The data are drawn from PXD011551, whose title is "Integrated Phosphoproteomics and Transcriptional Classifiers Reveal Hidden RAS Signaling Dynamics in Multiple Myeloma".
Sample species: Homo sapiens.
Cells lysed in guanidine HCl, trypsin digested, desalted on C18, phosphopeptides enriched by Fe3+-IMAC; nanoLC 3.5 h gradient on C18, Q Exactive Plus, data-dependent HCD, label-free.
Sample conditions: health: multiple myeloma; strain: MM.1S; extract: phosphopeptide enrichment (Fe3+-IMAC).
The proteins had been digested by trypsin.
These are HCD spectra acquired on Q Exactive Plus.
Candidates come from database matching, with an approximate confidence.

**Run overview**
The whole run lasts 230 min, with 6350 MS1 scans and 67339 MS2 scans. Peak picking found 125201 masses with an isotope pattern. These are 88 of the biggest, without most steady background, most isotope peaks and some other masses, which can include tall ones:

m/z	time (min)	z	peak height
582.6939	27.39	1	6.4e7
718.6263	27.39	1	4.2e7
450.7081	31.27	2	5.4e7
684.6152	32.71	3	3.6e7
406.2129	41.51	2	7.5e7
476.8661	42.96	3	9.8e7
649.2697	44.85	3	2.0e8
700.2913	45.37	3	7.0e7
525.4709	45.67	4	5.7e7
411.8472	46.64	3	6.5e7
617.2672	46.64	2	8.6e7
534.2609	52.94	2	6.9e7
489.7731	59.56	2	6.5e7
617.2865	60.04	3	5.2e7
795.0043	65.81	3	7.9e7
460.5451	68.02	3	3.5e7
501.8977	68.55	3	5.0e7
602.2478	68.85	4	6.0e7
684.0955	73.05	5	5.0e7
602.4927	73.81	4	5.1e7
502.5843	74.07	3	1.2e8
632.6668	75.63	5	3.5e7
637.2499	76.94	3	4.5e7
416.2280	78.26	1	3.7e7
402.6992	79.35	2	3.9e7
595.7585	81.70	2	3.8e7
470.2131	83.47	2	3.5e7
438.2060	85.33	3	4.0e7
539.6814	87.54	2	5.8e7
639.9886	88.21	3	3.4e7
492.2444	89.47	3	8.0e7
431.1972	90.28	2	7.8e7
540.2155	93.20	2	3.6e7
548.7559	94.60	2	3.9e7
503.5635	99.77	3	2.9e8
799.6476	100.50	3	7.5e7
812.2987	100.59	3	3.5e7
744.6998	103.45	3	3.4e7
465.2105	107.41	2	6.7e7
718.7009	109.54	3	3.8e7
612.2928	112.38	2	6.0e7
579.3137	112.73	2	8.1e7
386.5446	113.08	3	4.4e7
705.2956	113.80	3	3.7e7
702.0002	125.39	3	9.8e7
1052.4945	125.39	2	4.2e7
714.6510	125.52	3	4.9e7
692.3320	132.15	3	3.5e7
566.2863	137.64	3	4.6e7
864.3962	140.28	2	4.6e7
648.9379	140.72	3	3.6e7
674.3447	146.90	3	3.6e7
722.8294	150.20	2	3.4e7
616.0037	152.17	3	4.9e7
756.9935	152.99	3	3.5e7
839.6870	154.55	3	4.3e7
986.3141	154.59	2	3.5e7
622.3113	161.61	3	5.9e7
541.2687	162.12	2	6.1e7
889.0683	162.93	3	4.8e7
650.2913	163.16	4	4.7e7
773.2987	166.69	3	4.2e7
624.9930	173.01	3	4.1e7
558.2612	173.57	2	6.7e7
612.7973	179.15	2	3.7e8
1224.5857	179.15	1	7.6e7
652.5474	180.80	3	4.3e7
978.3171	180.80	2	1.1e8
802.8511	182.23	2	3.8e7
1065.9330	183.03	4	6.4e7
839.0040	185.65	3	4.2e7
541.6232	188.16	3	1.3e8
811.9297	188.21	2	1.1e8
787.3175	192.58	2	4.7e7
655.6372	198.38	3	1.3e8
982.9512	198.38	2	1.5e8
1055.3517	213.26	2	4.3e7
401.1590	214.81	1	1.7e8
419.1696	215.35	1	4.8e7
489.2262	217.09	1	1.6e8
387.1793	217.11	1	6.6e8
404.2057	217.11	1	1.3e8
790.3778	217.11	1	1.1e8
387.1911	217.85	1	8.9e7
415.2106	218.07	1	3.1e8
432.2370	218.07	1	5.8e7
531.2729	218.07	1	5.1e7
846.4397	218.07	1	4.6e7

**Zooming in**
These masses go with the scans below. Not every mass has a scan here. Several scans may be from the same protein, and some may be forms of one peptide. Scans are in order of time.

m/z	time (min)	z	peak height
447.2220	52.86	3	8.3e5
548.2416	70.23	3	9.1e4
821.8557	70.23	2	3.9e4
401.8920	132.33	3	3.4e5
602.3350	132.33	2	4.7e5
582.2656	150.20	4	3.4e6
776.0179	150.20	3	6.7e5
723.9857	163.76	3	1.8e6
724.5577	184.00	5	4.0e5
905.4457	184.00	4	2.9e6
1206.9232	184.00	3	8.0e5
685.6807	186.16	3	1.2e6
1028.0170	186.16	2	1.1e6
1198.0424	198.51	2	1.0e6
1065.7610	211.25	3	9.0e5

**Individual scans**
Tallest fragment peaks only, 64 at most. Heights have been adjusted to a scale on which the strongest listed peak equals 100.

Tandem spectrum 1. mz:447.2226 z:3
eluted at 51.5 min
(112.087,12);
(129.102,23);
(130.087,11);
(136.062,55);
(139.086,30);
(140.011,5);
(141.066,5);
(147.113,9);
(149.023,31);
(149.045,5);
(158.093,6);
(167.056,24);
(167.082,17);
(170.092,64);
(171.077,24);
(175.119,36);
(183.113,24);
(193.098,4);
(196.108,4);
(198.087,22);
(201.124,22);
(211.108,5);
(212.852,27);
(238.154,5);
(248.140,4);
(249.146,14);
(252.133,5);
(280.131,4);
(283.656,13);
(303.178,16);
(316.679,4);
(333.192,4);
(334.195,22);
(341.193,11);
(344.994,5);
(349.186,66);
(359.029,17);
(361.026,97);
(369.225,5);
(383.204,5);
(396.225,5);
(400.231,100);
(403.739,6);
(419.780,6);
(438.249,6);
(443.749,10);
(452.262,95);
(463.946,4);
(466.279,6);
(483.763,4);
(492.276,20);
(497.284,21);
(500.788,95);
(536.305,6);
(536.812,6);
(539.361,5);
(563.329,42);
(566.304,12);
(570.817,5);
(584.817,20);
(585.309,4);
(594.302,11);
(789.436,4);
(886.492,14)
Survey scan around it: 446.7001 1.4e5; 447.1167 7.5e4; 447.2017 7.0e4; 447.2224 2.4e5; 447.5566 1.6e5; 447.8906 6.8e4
Interpretation: TS(+79.97)APPSRPPPPR
Confidence: 95%
Alternatives: T(+79.97)SAPPSRPPPPR, probability 5%
The peaks do not settle the modification site.
From: Bridging integrator 2 (BIN2, Q9UBW5)
Annotation for the leading candidate:
- 175.119: y1
- 369.225: y3
- 466.279: y4
- 563.329: y5
- 403.739: y7++
- 452.262: y8++
- 500.788: y9++
- 334.195: y9+++
- 536.305: y10++
- 158.093: y1-NH3
- 789.436: y7-NH3
- 886.492: y8-NH3
- 443.749: y8-NH3++
- 492.276: y9-NH3++
- 570.817: y11-H3PO4++
- 171.077: b2-H3PO4
- 341.193: int. PSR
- 438.249: int. PPSR
- 112.087: imm. R-NH3

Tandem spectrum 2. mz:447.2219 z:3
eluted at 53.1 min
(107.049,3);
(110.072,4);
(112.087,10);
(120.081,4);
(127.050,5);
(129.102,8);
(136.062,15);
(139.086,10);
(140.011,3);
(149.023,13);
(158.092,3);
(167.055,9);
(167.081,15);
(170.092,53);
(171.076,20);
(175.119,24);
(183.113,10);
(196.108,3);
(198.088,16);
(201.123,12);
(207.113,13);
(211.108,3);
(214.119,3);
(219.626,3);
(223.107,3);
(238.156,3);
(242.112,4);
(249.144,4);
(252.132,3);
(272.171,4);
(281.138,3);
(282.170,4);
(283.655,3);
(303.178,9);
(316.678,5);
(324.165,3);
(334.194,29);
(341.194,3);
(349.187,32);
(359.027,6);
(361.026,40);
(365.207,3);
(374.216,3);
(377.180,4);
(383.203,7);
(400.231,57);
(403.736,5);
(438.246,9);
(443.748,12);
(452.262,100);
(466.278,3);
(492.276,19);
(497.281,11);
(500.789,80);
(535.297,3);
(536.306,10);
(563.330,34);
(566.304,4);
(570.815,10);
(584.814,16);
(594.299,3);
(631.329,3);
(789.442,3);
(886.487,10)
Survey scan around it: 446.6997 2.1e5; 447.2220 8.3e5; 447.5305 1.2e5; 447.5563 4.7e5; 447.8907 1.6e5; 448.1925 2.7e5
Same precursor as scan 1, but 2 min later. Recurring here: scan 1's y1, y4, y5, y7++, y8++, y9++, y9+++ and y10++.
Interpretation: TS(+79.97)APPSRPPPPR
Confidence: 95%
From: Bridging integrator 2 (BIN2, Q9UBW5)
Annotation:
- 175.119: y1
- 272.171: y2
- 466.278: y4
- 563.330: y5
- 282.170: y5++
- 403.736: y7++
- 452.262: y8++
- 500.789: y9++
- 334.194: y9+++
- 536.306: y10++
- 158.092: y1-NH3
- 789.442: y7-NH3
- 886.487: y8-NH3
- 443.748: y8-NH3++
- 492.276: y9-NH3++
- 570.815: y11-H3PO4++
- 171.076: b2-H3PO4
- 242.112: b3-H3PO4
- 341.194: int. PSR
- 438.246: int. PPSR
- 535.297: int. PPSRP
- 112.087: imm. R-NH3

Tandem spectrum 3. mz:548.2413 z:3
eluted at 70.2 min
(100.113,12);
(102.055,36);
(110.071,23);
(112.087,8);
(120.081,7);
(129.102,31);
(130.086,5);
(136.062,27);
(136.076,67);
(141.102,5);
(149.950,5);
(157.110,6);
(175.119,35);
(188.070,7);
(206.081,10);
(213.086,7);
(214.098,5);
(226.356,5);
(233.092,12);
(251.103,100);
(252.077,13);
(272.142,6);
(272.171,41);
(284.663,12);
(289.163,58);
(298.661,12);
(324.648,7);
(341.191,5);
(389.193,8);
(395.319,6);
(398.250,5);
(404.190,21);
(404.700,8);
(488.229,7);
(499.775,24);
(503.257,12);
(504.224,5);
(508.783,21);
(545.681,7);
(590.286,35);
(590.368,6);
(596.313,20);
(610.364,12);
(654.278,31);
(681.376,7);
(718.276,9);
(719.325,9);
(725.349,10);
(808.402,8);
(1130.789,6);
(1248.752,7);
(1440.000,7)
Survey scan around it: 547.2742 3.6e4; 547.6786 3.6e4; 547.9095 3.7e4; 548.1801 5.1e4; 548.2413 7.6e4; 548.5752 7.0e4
Interpretation: RQIS(+79.97)EETESVDNR
Confidence: 98%
From: E3 ubiquitin-protein ligase NEDD4 (NEDD4, P46934)
Annotation:
- 175.119: y1
- 289.163: y2
- 404.190: y3
- 503.257: y4
- 590.286: y5
- 719.325: y6
- 398.250: b3
- 157.110: y1-H2O
- 596.313: b5-H3PO4
- 298.661: b5-H3PO4++
- 725.349: b6-H3PO4
- 102.055: imm. E
- 112.087: imm. R-NH3

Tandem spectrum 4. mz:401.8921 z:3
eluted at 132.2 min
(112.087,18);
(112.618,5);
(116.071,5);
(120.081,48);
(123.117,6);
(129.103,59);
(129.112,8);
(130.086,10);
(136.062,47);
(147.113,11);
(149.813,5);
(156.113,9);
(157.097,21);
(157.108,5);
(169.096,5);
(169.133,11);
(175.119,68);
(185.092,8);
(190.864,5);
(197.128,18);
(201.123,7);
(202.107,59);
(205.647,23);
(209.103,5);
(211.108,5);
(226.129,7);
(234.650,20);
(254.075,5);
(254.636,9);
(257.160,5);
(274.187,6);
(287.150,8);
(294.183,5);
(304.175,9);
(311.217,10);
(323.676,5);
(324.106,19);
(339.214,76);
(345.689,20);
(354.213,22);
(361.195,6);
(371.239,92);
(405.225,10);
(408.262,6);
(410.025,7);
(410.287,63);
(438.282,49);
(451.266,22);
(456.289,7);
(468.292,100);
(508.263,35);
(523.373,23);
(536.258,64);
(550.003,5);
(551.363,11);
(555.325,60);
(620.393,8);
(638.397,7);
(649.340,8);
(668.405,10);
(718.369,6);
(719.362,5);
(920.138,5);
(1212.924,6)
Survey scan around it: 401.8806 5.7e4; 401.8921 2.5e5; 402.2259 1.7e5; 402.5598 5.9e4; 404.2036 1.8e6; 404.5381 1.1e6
Interpretation: RS(+79.97)LVISPPVR
Confidence: 99%
From: Bridging integrator 2 (BIN2, Q9UBW5)
Annotation:
- 175.119: y1
- 274.187: y2
- 371.239: y3
- 468.292: y4
- 234.650: y4++
- 555.325: y5
- 668.405: y6
- 324.106: b2
- 536.258: b4
- 649.340: b5
- 157.108: y1-H2O
- 257.160: y2-NH3
- 354.213: y3-NH3
- 451.266: y4-NH3
- 226.129: b2-H3PO4
- 339.214: b3-H3PO4
- 438.282: b4-H3PO4
- 551.363: b5-H3PO4
- 638.397: b6-H3PO4
- 718.369: b6-H2O
- 129.112: a1
- 508.263: a4
- 157.097: int. SP-CO
- 169.133: int. PV-CO
- 185.092: int. SP
- 197.128: int. PV
- 201.123: int. IS
- 294.183: int. PPV
- 112.087: imm. R-NH3

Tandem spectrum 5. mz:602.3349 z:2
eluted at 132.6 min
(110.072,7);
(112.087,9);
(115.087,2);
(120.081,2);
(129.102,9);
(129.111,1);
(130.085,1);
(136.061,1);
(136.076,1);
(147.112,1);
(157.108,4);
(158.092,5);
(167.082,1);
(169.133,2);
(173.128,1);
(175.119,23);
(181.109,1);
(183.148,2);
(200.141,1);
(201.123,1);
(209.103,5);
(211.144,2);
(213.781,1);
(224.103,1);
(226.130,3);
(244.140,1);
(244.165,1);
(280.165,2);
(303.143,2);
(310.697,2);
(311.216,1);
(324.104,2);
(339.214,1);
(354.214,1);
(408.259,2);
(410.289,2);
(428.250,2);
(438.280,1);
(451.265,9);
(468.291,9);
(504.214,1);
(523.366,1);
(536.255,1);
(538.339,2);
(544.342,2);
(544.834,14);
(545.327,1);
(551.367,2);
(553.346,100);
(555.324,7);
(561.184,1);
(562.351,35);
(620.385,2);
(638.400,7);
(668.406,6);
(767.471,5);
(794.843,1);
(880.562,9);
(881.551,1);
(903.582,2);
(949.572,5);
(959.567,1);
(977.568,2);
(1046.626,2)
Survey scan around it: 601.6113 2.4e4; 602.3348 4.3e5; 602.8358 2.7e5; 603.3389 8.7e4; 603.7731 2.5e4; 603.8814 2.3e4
The same neutral mass as scan 4, at another charge and at about the same time. Shared peaks include scan 4's b2, b4, y1, y4, y5 and y6.
Interpretation: RS(+79.97)LVISPPVR
Confidence: 99%
From: Bridging integrator 2 (BIN2, Q9UBW5)
Annotation:
- 175.119: y1
- 468.291: y4
- 555.324: y5
- 668.406: y6
- 767.471: y7
- 880.562: y8
- 324.104: b2
- 536.255: b4
- 157.108: y1-H2O
- 158.092: y1-NH3
- 354.214: y3-NH3
- 451.265: y4-NH3
- 949.572: y9-H3PO4
- 226.130: b2-H3PO4
- 339.214: b3-H3PO4
- 438.280: b4-H3PO4
- 551.367: b5-H3PO4
- 638.400: b6-H3PO4
- 129.111: a1
- 553.346: precursor-H3PO4++
- 173.128: int. IS-CO
- 201.123: int. IS
- 112.087: imm. R-NH3

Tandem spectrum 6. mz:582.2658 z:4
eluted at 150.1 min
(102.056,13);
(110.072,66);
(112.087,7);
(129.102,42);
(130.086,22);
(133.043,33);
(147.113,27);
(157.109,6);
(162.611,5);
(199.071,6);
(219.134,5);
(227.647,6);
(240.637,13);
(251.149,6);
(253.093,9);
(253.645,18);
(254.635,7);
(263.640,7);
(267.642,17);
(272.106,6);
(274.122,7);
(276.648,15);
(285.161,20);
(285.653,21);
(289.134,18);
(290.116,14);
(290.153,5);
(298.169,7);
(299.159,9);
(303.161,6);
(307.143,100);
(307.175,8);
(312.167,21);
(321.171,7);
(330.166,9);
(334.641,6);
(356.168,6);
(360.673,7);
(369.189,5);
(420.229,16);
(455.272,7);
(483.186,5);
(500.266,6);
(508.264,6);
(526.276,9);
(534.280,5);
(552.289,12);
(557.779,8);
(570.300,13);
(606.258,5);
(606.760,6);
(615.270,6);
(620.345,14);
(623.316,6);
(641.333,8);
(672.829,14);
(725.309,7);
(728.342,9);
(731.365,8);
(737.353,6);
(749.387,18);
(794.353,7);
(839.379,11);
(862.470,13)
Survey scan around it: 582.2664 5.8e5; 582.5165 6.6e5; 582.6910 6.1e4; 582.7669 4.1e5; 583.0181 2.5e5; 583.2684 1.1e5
Interpretation: RKTS(+79.97)DANETEDHLESLIC(+57.02)K
Confidence: 65%
Alternatives: RKT(+79.97)SDANETEDHLESLIC(+57.02)K, probability 35%
The peaks do not settle the modification site.
From: Nuclear cap-binding protein subunit 1 (NCBP1, Q09161)
Annotation for the leading candidate:
- 147.113: y1
- 307.143: y2
- 420.229: y3
- 620.345: y5
- 749.387: y6
- 862.470: y7
- 500.266: y8++
- 557.779: y9++
- 672.829: y11++
- 737.353: y12++
- 334.641: b5++
- 129.102: y1-H2O
- 130.086: y1-NH3
- 289.134: y2-H2O
- 290.116: y2-NH3
- 731.365: y6-H2O
- 728.342: y12-H2O++
- 455.272: b4-H3PO4
- 570.300: b5-H3PO4
- 285.653: b5-H3PO4++
- 641.333: b6-H3PO4
- 321.171: b6-H3PO4++
- 483.186: b8-NH3++
- 615.270: b11-H3PO4++
- 251.149: int. HL
- 253.093: int. DH
- 274.122: int. IC(+57.02)
- 330.166: int. LES
- 102.056: imm. E
- 110.072: imm. H
- 112.087: imm. R-NH3
- 133.043: imm. C(cam)

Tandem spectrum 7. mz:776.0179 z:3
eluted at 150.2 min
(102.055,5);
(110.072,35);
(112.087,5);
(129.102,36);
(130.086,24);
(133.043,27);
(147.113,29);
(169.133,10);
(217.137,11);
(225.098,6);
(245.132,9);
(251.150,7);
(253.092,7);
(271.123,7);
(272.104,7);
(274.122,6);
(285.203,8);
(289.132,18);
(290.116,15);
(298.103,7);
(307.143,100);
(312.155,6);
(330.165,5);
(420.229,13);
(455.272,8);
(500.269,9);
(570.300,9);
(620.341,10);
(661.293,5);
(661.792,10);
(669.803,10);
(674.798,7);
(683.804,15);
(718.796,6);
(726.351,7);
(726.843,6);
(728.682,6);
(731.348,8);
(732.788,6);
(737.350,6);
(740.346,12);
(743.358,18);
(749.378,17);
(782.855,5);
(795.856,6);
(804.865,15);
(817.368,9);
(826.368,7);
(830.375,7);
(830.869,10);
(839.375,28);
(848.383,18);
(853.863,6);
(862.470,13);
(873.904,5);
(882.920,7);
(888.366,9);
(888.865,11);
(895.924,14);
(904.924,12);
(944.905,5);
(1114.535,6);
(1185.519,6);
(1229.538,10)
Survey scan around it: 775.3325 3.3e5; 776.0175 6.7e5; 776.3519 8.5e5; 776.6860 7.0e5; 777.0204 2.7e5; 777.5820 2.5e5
Interpretation: RKTS(+79.97)DANETEDHLESLIC(+57.02)K
Confidence: 65%
Alternatives: RKT(+79.97)SDANETEDHLESLIC(+57.02)K, probability 30%; RKTSDANET(+79.97)EDHLESLIC(+57.02)K, probability 5%
The peaks do not settle the modification site.
From: Nuclear cap-binding protein subunit 1 (NCBP1, Q09161)
Annotation for the leading candidate:
- 147.113: y1
- 307.143: y2
- 420.229: y3
- 620.341: y5
- 749.378: y6
- 862.470: y7
- 500.269: y8++
- 1114.535: y9
- 737.350: y12++
- 285.203: b2
- 732.788: b12++
- 853.863: b14++
- 129.102: y1-H2O
- 130.086: y1-NH3
- 289.132: y2-H2O
- 290.116: y2-NH3
- 455.272: b4-H3PO4
- 570.300: b5-H3PO4
- 1229.538: b11-H3PO4
- 683.804: b12-H3PO4++
- 740.346: b13-H3PO4++
- 804.865: b14-H3PO4++
- 848.383: b15-H3PO4++
- 888.366: b15-H2O++
- 888.865: b15-NH3++
- 904.924: b16-H3PO4++
- 944.905: b16-H2O++
- 743.358: precursor-H3PO4+++
- 225.098: int. DH-CO
- 251.150: int. HL
- 253.092: int. DH
- 274.122: int. IC(+57.02)
- 312.155: int. LES-H2O
- 330.165: int. LES
- 102.055: imm. E
- 110.072: imm. H
- 112.087: imm. R-NH3
- 133.043: imm. C(cam)

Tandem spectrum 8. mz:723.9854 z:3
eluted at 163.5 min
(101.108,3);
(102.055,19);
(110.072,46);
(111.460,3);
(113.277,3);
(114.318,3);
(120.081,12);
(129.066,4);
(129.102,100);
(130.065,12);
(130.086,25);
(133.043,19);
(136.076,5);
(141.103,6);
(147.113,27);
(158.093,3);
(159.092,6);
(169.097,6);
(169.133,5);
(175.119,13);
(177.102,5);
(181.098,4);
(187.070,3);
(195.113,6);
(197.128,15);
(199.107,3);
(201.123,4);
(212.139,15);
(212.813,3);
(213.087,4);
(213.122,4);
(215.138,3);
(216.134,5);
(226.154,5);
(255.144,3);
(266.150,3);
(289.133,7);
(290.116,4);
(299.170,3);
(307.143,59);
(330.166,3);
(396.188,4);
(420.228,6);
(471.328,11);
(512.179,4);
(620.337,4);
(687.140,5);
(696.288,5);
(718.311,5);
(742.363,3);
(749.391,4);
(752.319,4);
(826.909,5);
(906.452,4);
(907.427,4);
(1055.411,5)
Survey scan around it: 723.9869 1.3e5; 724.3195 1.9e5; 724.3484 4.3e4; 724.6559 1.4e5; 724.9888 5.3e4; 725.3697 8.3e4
Interpretation: KTS(+79.97)DANETEDHLESLIC(+57.02)K
Confidence: 50%
Alternatives: KT(+79.97)SDANETEDHLESLIC(+57.02)K, probability 30%; KTSDANET(+79.97)EDHLESLIC(+57.02)K, probability 10%
The peaks do not settle the modification site.
From: Nuclear cap-binding protein subunit 1 (NCBP1, Q09161)
Annotation for the leading candidate:
- 147.113: y1
- 307.143: y2
- 420.228: y3
- 620.337: y5
- 749.391: y6
- 512.179: b4
- 129.102: y1-H2O
- 130.086: y1-NH3
- 289.133: y2-H2O
- 290.116: y2-NH3
- 212.139: b2-H2O
- 213.122: b2-NH3
- 299.170: b3-H3PO4
- 101.108: a1
- 718.311: precursor-NH3+++
- 330.166: int. LES
- 102.055: imm. E
- 110.072: imm. H
- 133.043: imm. C(cam)

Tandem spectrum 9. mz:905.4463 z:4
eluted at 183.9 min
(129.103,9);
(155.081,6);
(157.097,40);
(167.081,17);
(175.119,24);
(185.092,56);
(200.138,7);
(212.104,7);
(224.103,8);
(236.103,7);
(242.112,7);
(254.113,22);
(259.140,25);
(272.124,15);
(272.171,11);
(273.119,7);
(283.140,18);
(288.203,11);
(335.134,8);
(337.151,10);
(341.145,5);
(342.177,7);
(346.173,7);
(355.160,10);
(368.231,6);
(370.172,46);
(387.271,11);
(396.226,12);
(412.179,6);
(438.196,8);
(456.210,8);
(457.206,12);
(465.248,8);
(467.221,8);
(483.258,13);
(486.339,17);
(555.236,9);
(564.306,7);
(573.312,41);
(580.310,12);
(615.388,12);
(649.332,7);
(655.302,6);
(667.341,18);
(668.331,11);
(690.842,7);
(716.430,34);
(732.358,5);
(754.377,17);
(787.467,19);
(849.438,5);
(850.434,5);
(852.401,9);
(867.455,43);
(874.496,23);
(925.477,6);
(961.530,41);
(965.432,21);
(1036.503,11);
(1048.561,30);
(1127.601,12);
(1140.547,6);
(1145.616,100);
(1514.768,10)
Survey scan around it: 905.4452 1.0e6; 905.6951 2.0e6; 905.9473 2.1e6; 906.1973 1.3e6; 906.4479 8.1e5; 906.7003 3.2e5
Interpretation: AKS(+79.97)QEEVLPSSTTPSPGGALSPSGQPSSSATEVVLR
Confidence: 90%
From: Bridging integrator 2 (BIN2, Q9UBW5)
Annotation:
- 175.119: y1
- 288.203: y2
- 387.271: y3
- 486.339: y4
- 615.388: y5
- 716.430: y6
- 787.467: y7
- 874.496: y8
- 961.530: y9
- 1048.561: y10
- 1145.616: y11
- 573.312: y11++
- 1514.768: y15
- 200.138: b2
- 965.432: b8
- 1127.601: y11-H2O
- 564.306: y11-H2O++
- 849.438: y17-NH3++
- 655.302: b6-H3PO4
- 754.377: b7-H3PO4
- 867.455: b8-H3PO4
- 155.081: int. PG
- 157.097: int. PS-CO
- 167.081: int. PS-H2O
- 185.092: int. PS
- 212.104: int. PGG
- 224.103: int. SPG-H2O
- 242.112: int. SPG
- 254.113: int. PSS-H2O
- 272.124: int. PSS
- 273.119: int. SGQ
- 283.140: int. GQP
- 370.172: int. PSGQ
- 396.226: int. PGGAL
- 467.221: int. PSGQP
- 483.258: int. PGGALS

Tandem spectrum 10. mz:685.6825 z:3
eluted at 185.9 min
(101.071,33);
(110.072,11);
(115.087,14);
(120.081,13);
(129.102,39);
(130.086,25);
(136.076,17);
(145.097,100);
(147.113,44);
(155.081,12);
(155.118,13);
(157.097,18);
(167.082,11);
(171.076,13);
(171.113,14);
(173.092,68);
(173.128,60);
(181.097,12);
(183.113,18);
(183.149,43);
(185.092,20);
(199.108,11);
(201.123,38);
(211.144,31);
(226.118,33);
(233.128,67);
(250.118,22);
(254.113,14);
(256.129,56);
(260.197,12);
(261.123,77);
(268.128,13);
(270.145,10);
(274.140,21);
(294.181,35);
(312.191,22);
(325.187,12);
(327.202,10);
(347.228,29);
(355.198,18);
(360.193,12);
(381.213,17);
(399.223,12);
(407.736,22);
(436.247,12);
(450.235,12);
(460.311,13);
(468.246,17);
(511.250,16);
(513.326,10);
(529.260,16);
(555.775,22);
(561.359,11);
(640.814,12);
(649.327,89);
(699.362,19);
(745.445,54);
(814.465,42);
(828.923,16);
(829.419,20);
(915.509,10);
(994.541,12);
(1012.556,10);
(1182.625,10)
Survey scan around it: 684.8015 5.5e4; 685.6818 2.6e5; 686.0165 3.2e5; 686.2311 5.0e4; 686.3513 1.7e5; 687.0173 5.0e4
Interpretation: TATVSSPLTSPTS(+79.97)PSTLSLK
Confidence: 98%
From: Bridging integrator 2 (BIN2, Q9UBW5)
Annotation:
- 147.113: y1
- 260.197: y2
- 347.228: y3
- 460.311: y4
- 561.359: y5
- 745.445: y7
- 555.775: y10++
- 173.092: b2
- 274.140: b3
- 129.102: y1-H2O
- 130.086: y1-NH3
- 814.465: y8-H3PO4
- 407.736: y8-H3PO4++
- 915.509: y9-H3PO4
- 640.814: y12-H2O++
- 155.081: b2-H2O
- 256.129: b3-H2O
- 355.198: b4-H2O
- 529.260: b6-H2O
- 145.097: a2
- 294.181: int. PLT-H2O
- 312.191: int. PLT
- 399.223: int. SPLT

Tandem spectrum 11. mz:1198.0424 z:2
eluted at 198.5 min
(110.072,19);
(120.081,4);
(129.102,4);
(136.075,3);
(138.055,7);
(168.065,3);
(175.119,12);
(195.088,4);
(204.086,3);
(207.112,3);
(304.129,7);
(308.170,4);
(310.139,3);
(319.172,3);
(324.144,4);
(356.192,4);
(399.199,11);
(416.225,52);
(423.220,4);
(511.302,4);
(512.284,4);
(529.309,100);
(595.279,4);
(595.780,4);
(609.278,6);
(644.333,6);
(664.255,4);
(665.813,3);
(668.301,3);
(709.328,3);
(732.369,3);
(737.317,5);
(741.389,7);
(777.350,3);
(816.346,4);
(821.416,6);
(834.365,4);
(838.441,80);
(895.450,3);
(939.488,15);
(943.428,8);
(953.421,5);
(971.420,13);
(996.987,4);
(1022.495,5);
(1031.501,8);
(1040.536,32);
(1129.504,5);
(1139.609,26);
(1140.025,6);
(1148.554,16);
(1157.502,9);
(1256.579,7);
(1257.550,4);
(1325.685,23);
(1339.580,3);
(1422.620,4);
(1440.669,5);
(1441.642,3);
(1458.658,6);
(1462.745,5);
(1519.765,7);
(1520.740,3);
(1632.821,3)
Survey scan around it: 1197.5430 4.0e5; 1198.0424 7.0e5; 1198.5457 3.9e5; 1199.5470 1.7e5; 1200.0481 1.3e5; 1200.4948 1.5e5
Interpretation: SFS(+79.97)TGSDLGHWVTTPPDIPGSR as its M+1 isotope
Confidence: 75%
Alternatives: S(+79.97)FSTGSDLGHWVTTPPDIPGSR as its M+1 isotope, probability 10%; SFSTGS(+79.97)DLGHWVTTPPDIPGSR as its M+1 isotope, probability 10%
The peaks do not settle the modification site.
From: Mitochondrial outer membrane protein SLC25A46 (SLC25A46, Q96AG3)
Annotation for the leading candidate:
- 175.119: y1
- 319.172: y3
- 416.225: y4
- 529.309: y5
- 644.333: y6
- 741.389: y7
- 838.441: y8
- 939.488: y9
- 1040.536: y10
- 1139.609: y11
- 1325.685: y12
- 1462.745: y13
- 1519.765: y14
- 996.987: y19++
- 399.199: y4-NH3
- 511.302: y5-H2O
- 512.284: y5-NH3
- 821.416: y8-NH3
- 1031.501: y20-H3PO4++
- 304.129: b3-H3PO4
- 664.255: b7-H3PO4
- 834.365: b9-H3PO4
- 971.420: b10-H3PO4
- 1157.502: b11-H3PO4
- 1256.579: b12-H3PO4
- 1458.658: b14-H3PO4
- 207.112: a2
- 1148.554: precursor-H3PO4++
- 195.088: int. GH
- 308.170: int. LGH
- 310.139: int. PPD
- 324.144: int. HW
- 423.220: int. PPDI
- 110.072: imm. H
- 120.081: imm. F

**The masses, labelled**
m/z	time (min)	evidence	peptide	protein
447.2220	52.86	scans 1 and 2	TS(+79.97)APPSRPPPPR	BIN2
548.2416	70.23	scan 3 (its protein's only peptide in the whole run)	RQIS(+79.97)EETESVDNR	NEDD4 (rests on one peptide)
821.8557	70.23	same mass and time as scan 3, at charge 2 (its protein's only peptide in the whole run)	RQIS(+79.97)EETESVDNR	NEDD4 (rests on one peptide)
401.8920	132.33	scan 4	RS(+79.97)LVISPPVR	BIN2
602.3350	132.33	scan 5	RS(+79.97)LVISPPVR	BIN2
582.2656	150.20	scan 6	RKTS(+79.97)DANETEDHLESLIC(+57.02)K (site uncertain)	NCBP1
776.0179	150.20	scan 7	RKTS(+79.97)DANETEDHLESLIC(+57.02)K (site uncertain)	NCBP1
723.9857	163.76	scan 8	KTS(+79.97)DANETEDHLESLIC(+57.02)K (site uncertain)	NCBP1
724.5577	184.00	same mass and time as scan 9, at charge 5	AKS(+79.97)QEEVLPSSTTPSPGGALSPSGQPSSSATEVVLR	BIN2
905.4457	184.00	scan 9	AKS(+79.97)QEEVLPSSTTPSPGGALSPSGQPSSSATEVVLR	BIN2
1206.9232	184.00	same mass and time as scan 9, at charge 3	AKS(+79.97)QEEVLPSSTTPSPGGALSPSGQPSSSATEVVLR	BIN2
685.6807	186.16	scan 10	TATVSSPLTSPTS(+79.97)PSTLSLK	BIN2
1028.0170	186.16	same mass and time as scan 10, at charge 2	TATVSSPLTSPTS(+79.97)PSTLSLK	BIN2
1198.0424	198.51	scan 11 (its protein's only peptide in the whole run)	SFS(+79.97)TGSDLGHWVTTPPDIPGSR as its M+1 isotope (site uncertain)	SLC25A46 (rests on one peptide)
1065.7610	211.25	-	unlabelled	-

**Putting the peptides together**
- Scans 1, 2, 4, 5, 9 and 10: 4 peptides of Bridging integrator 2 (BIN2, Q9UBW5). These scans cover residues 258-287, 355-390 and 410-421 of its 565 residues.
- Scans 6, 7 and 8: 2 peptides of Nuclear cap-binding protein subunit 1 (NCBP1, Q09161). These scans cover residues 19-37 of its 790 residues.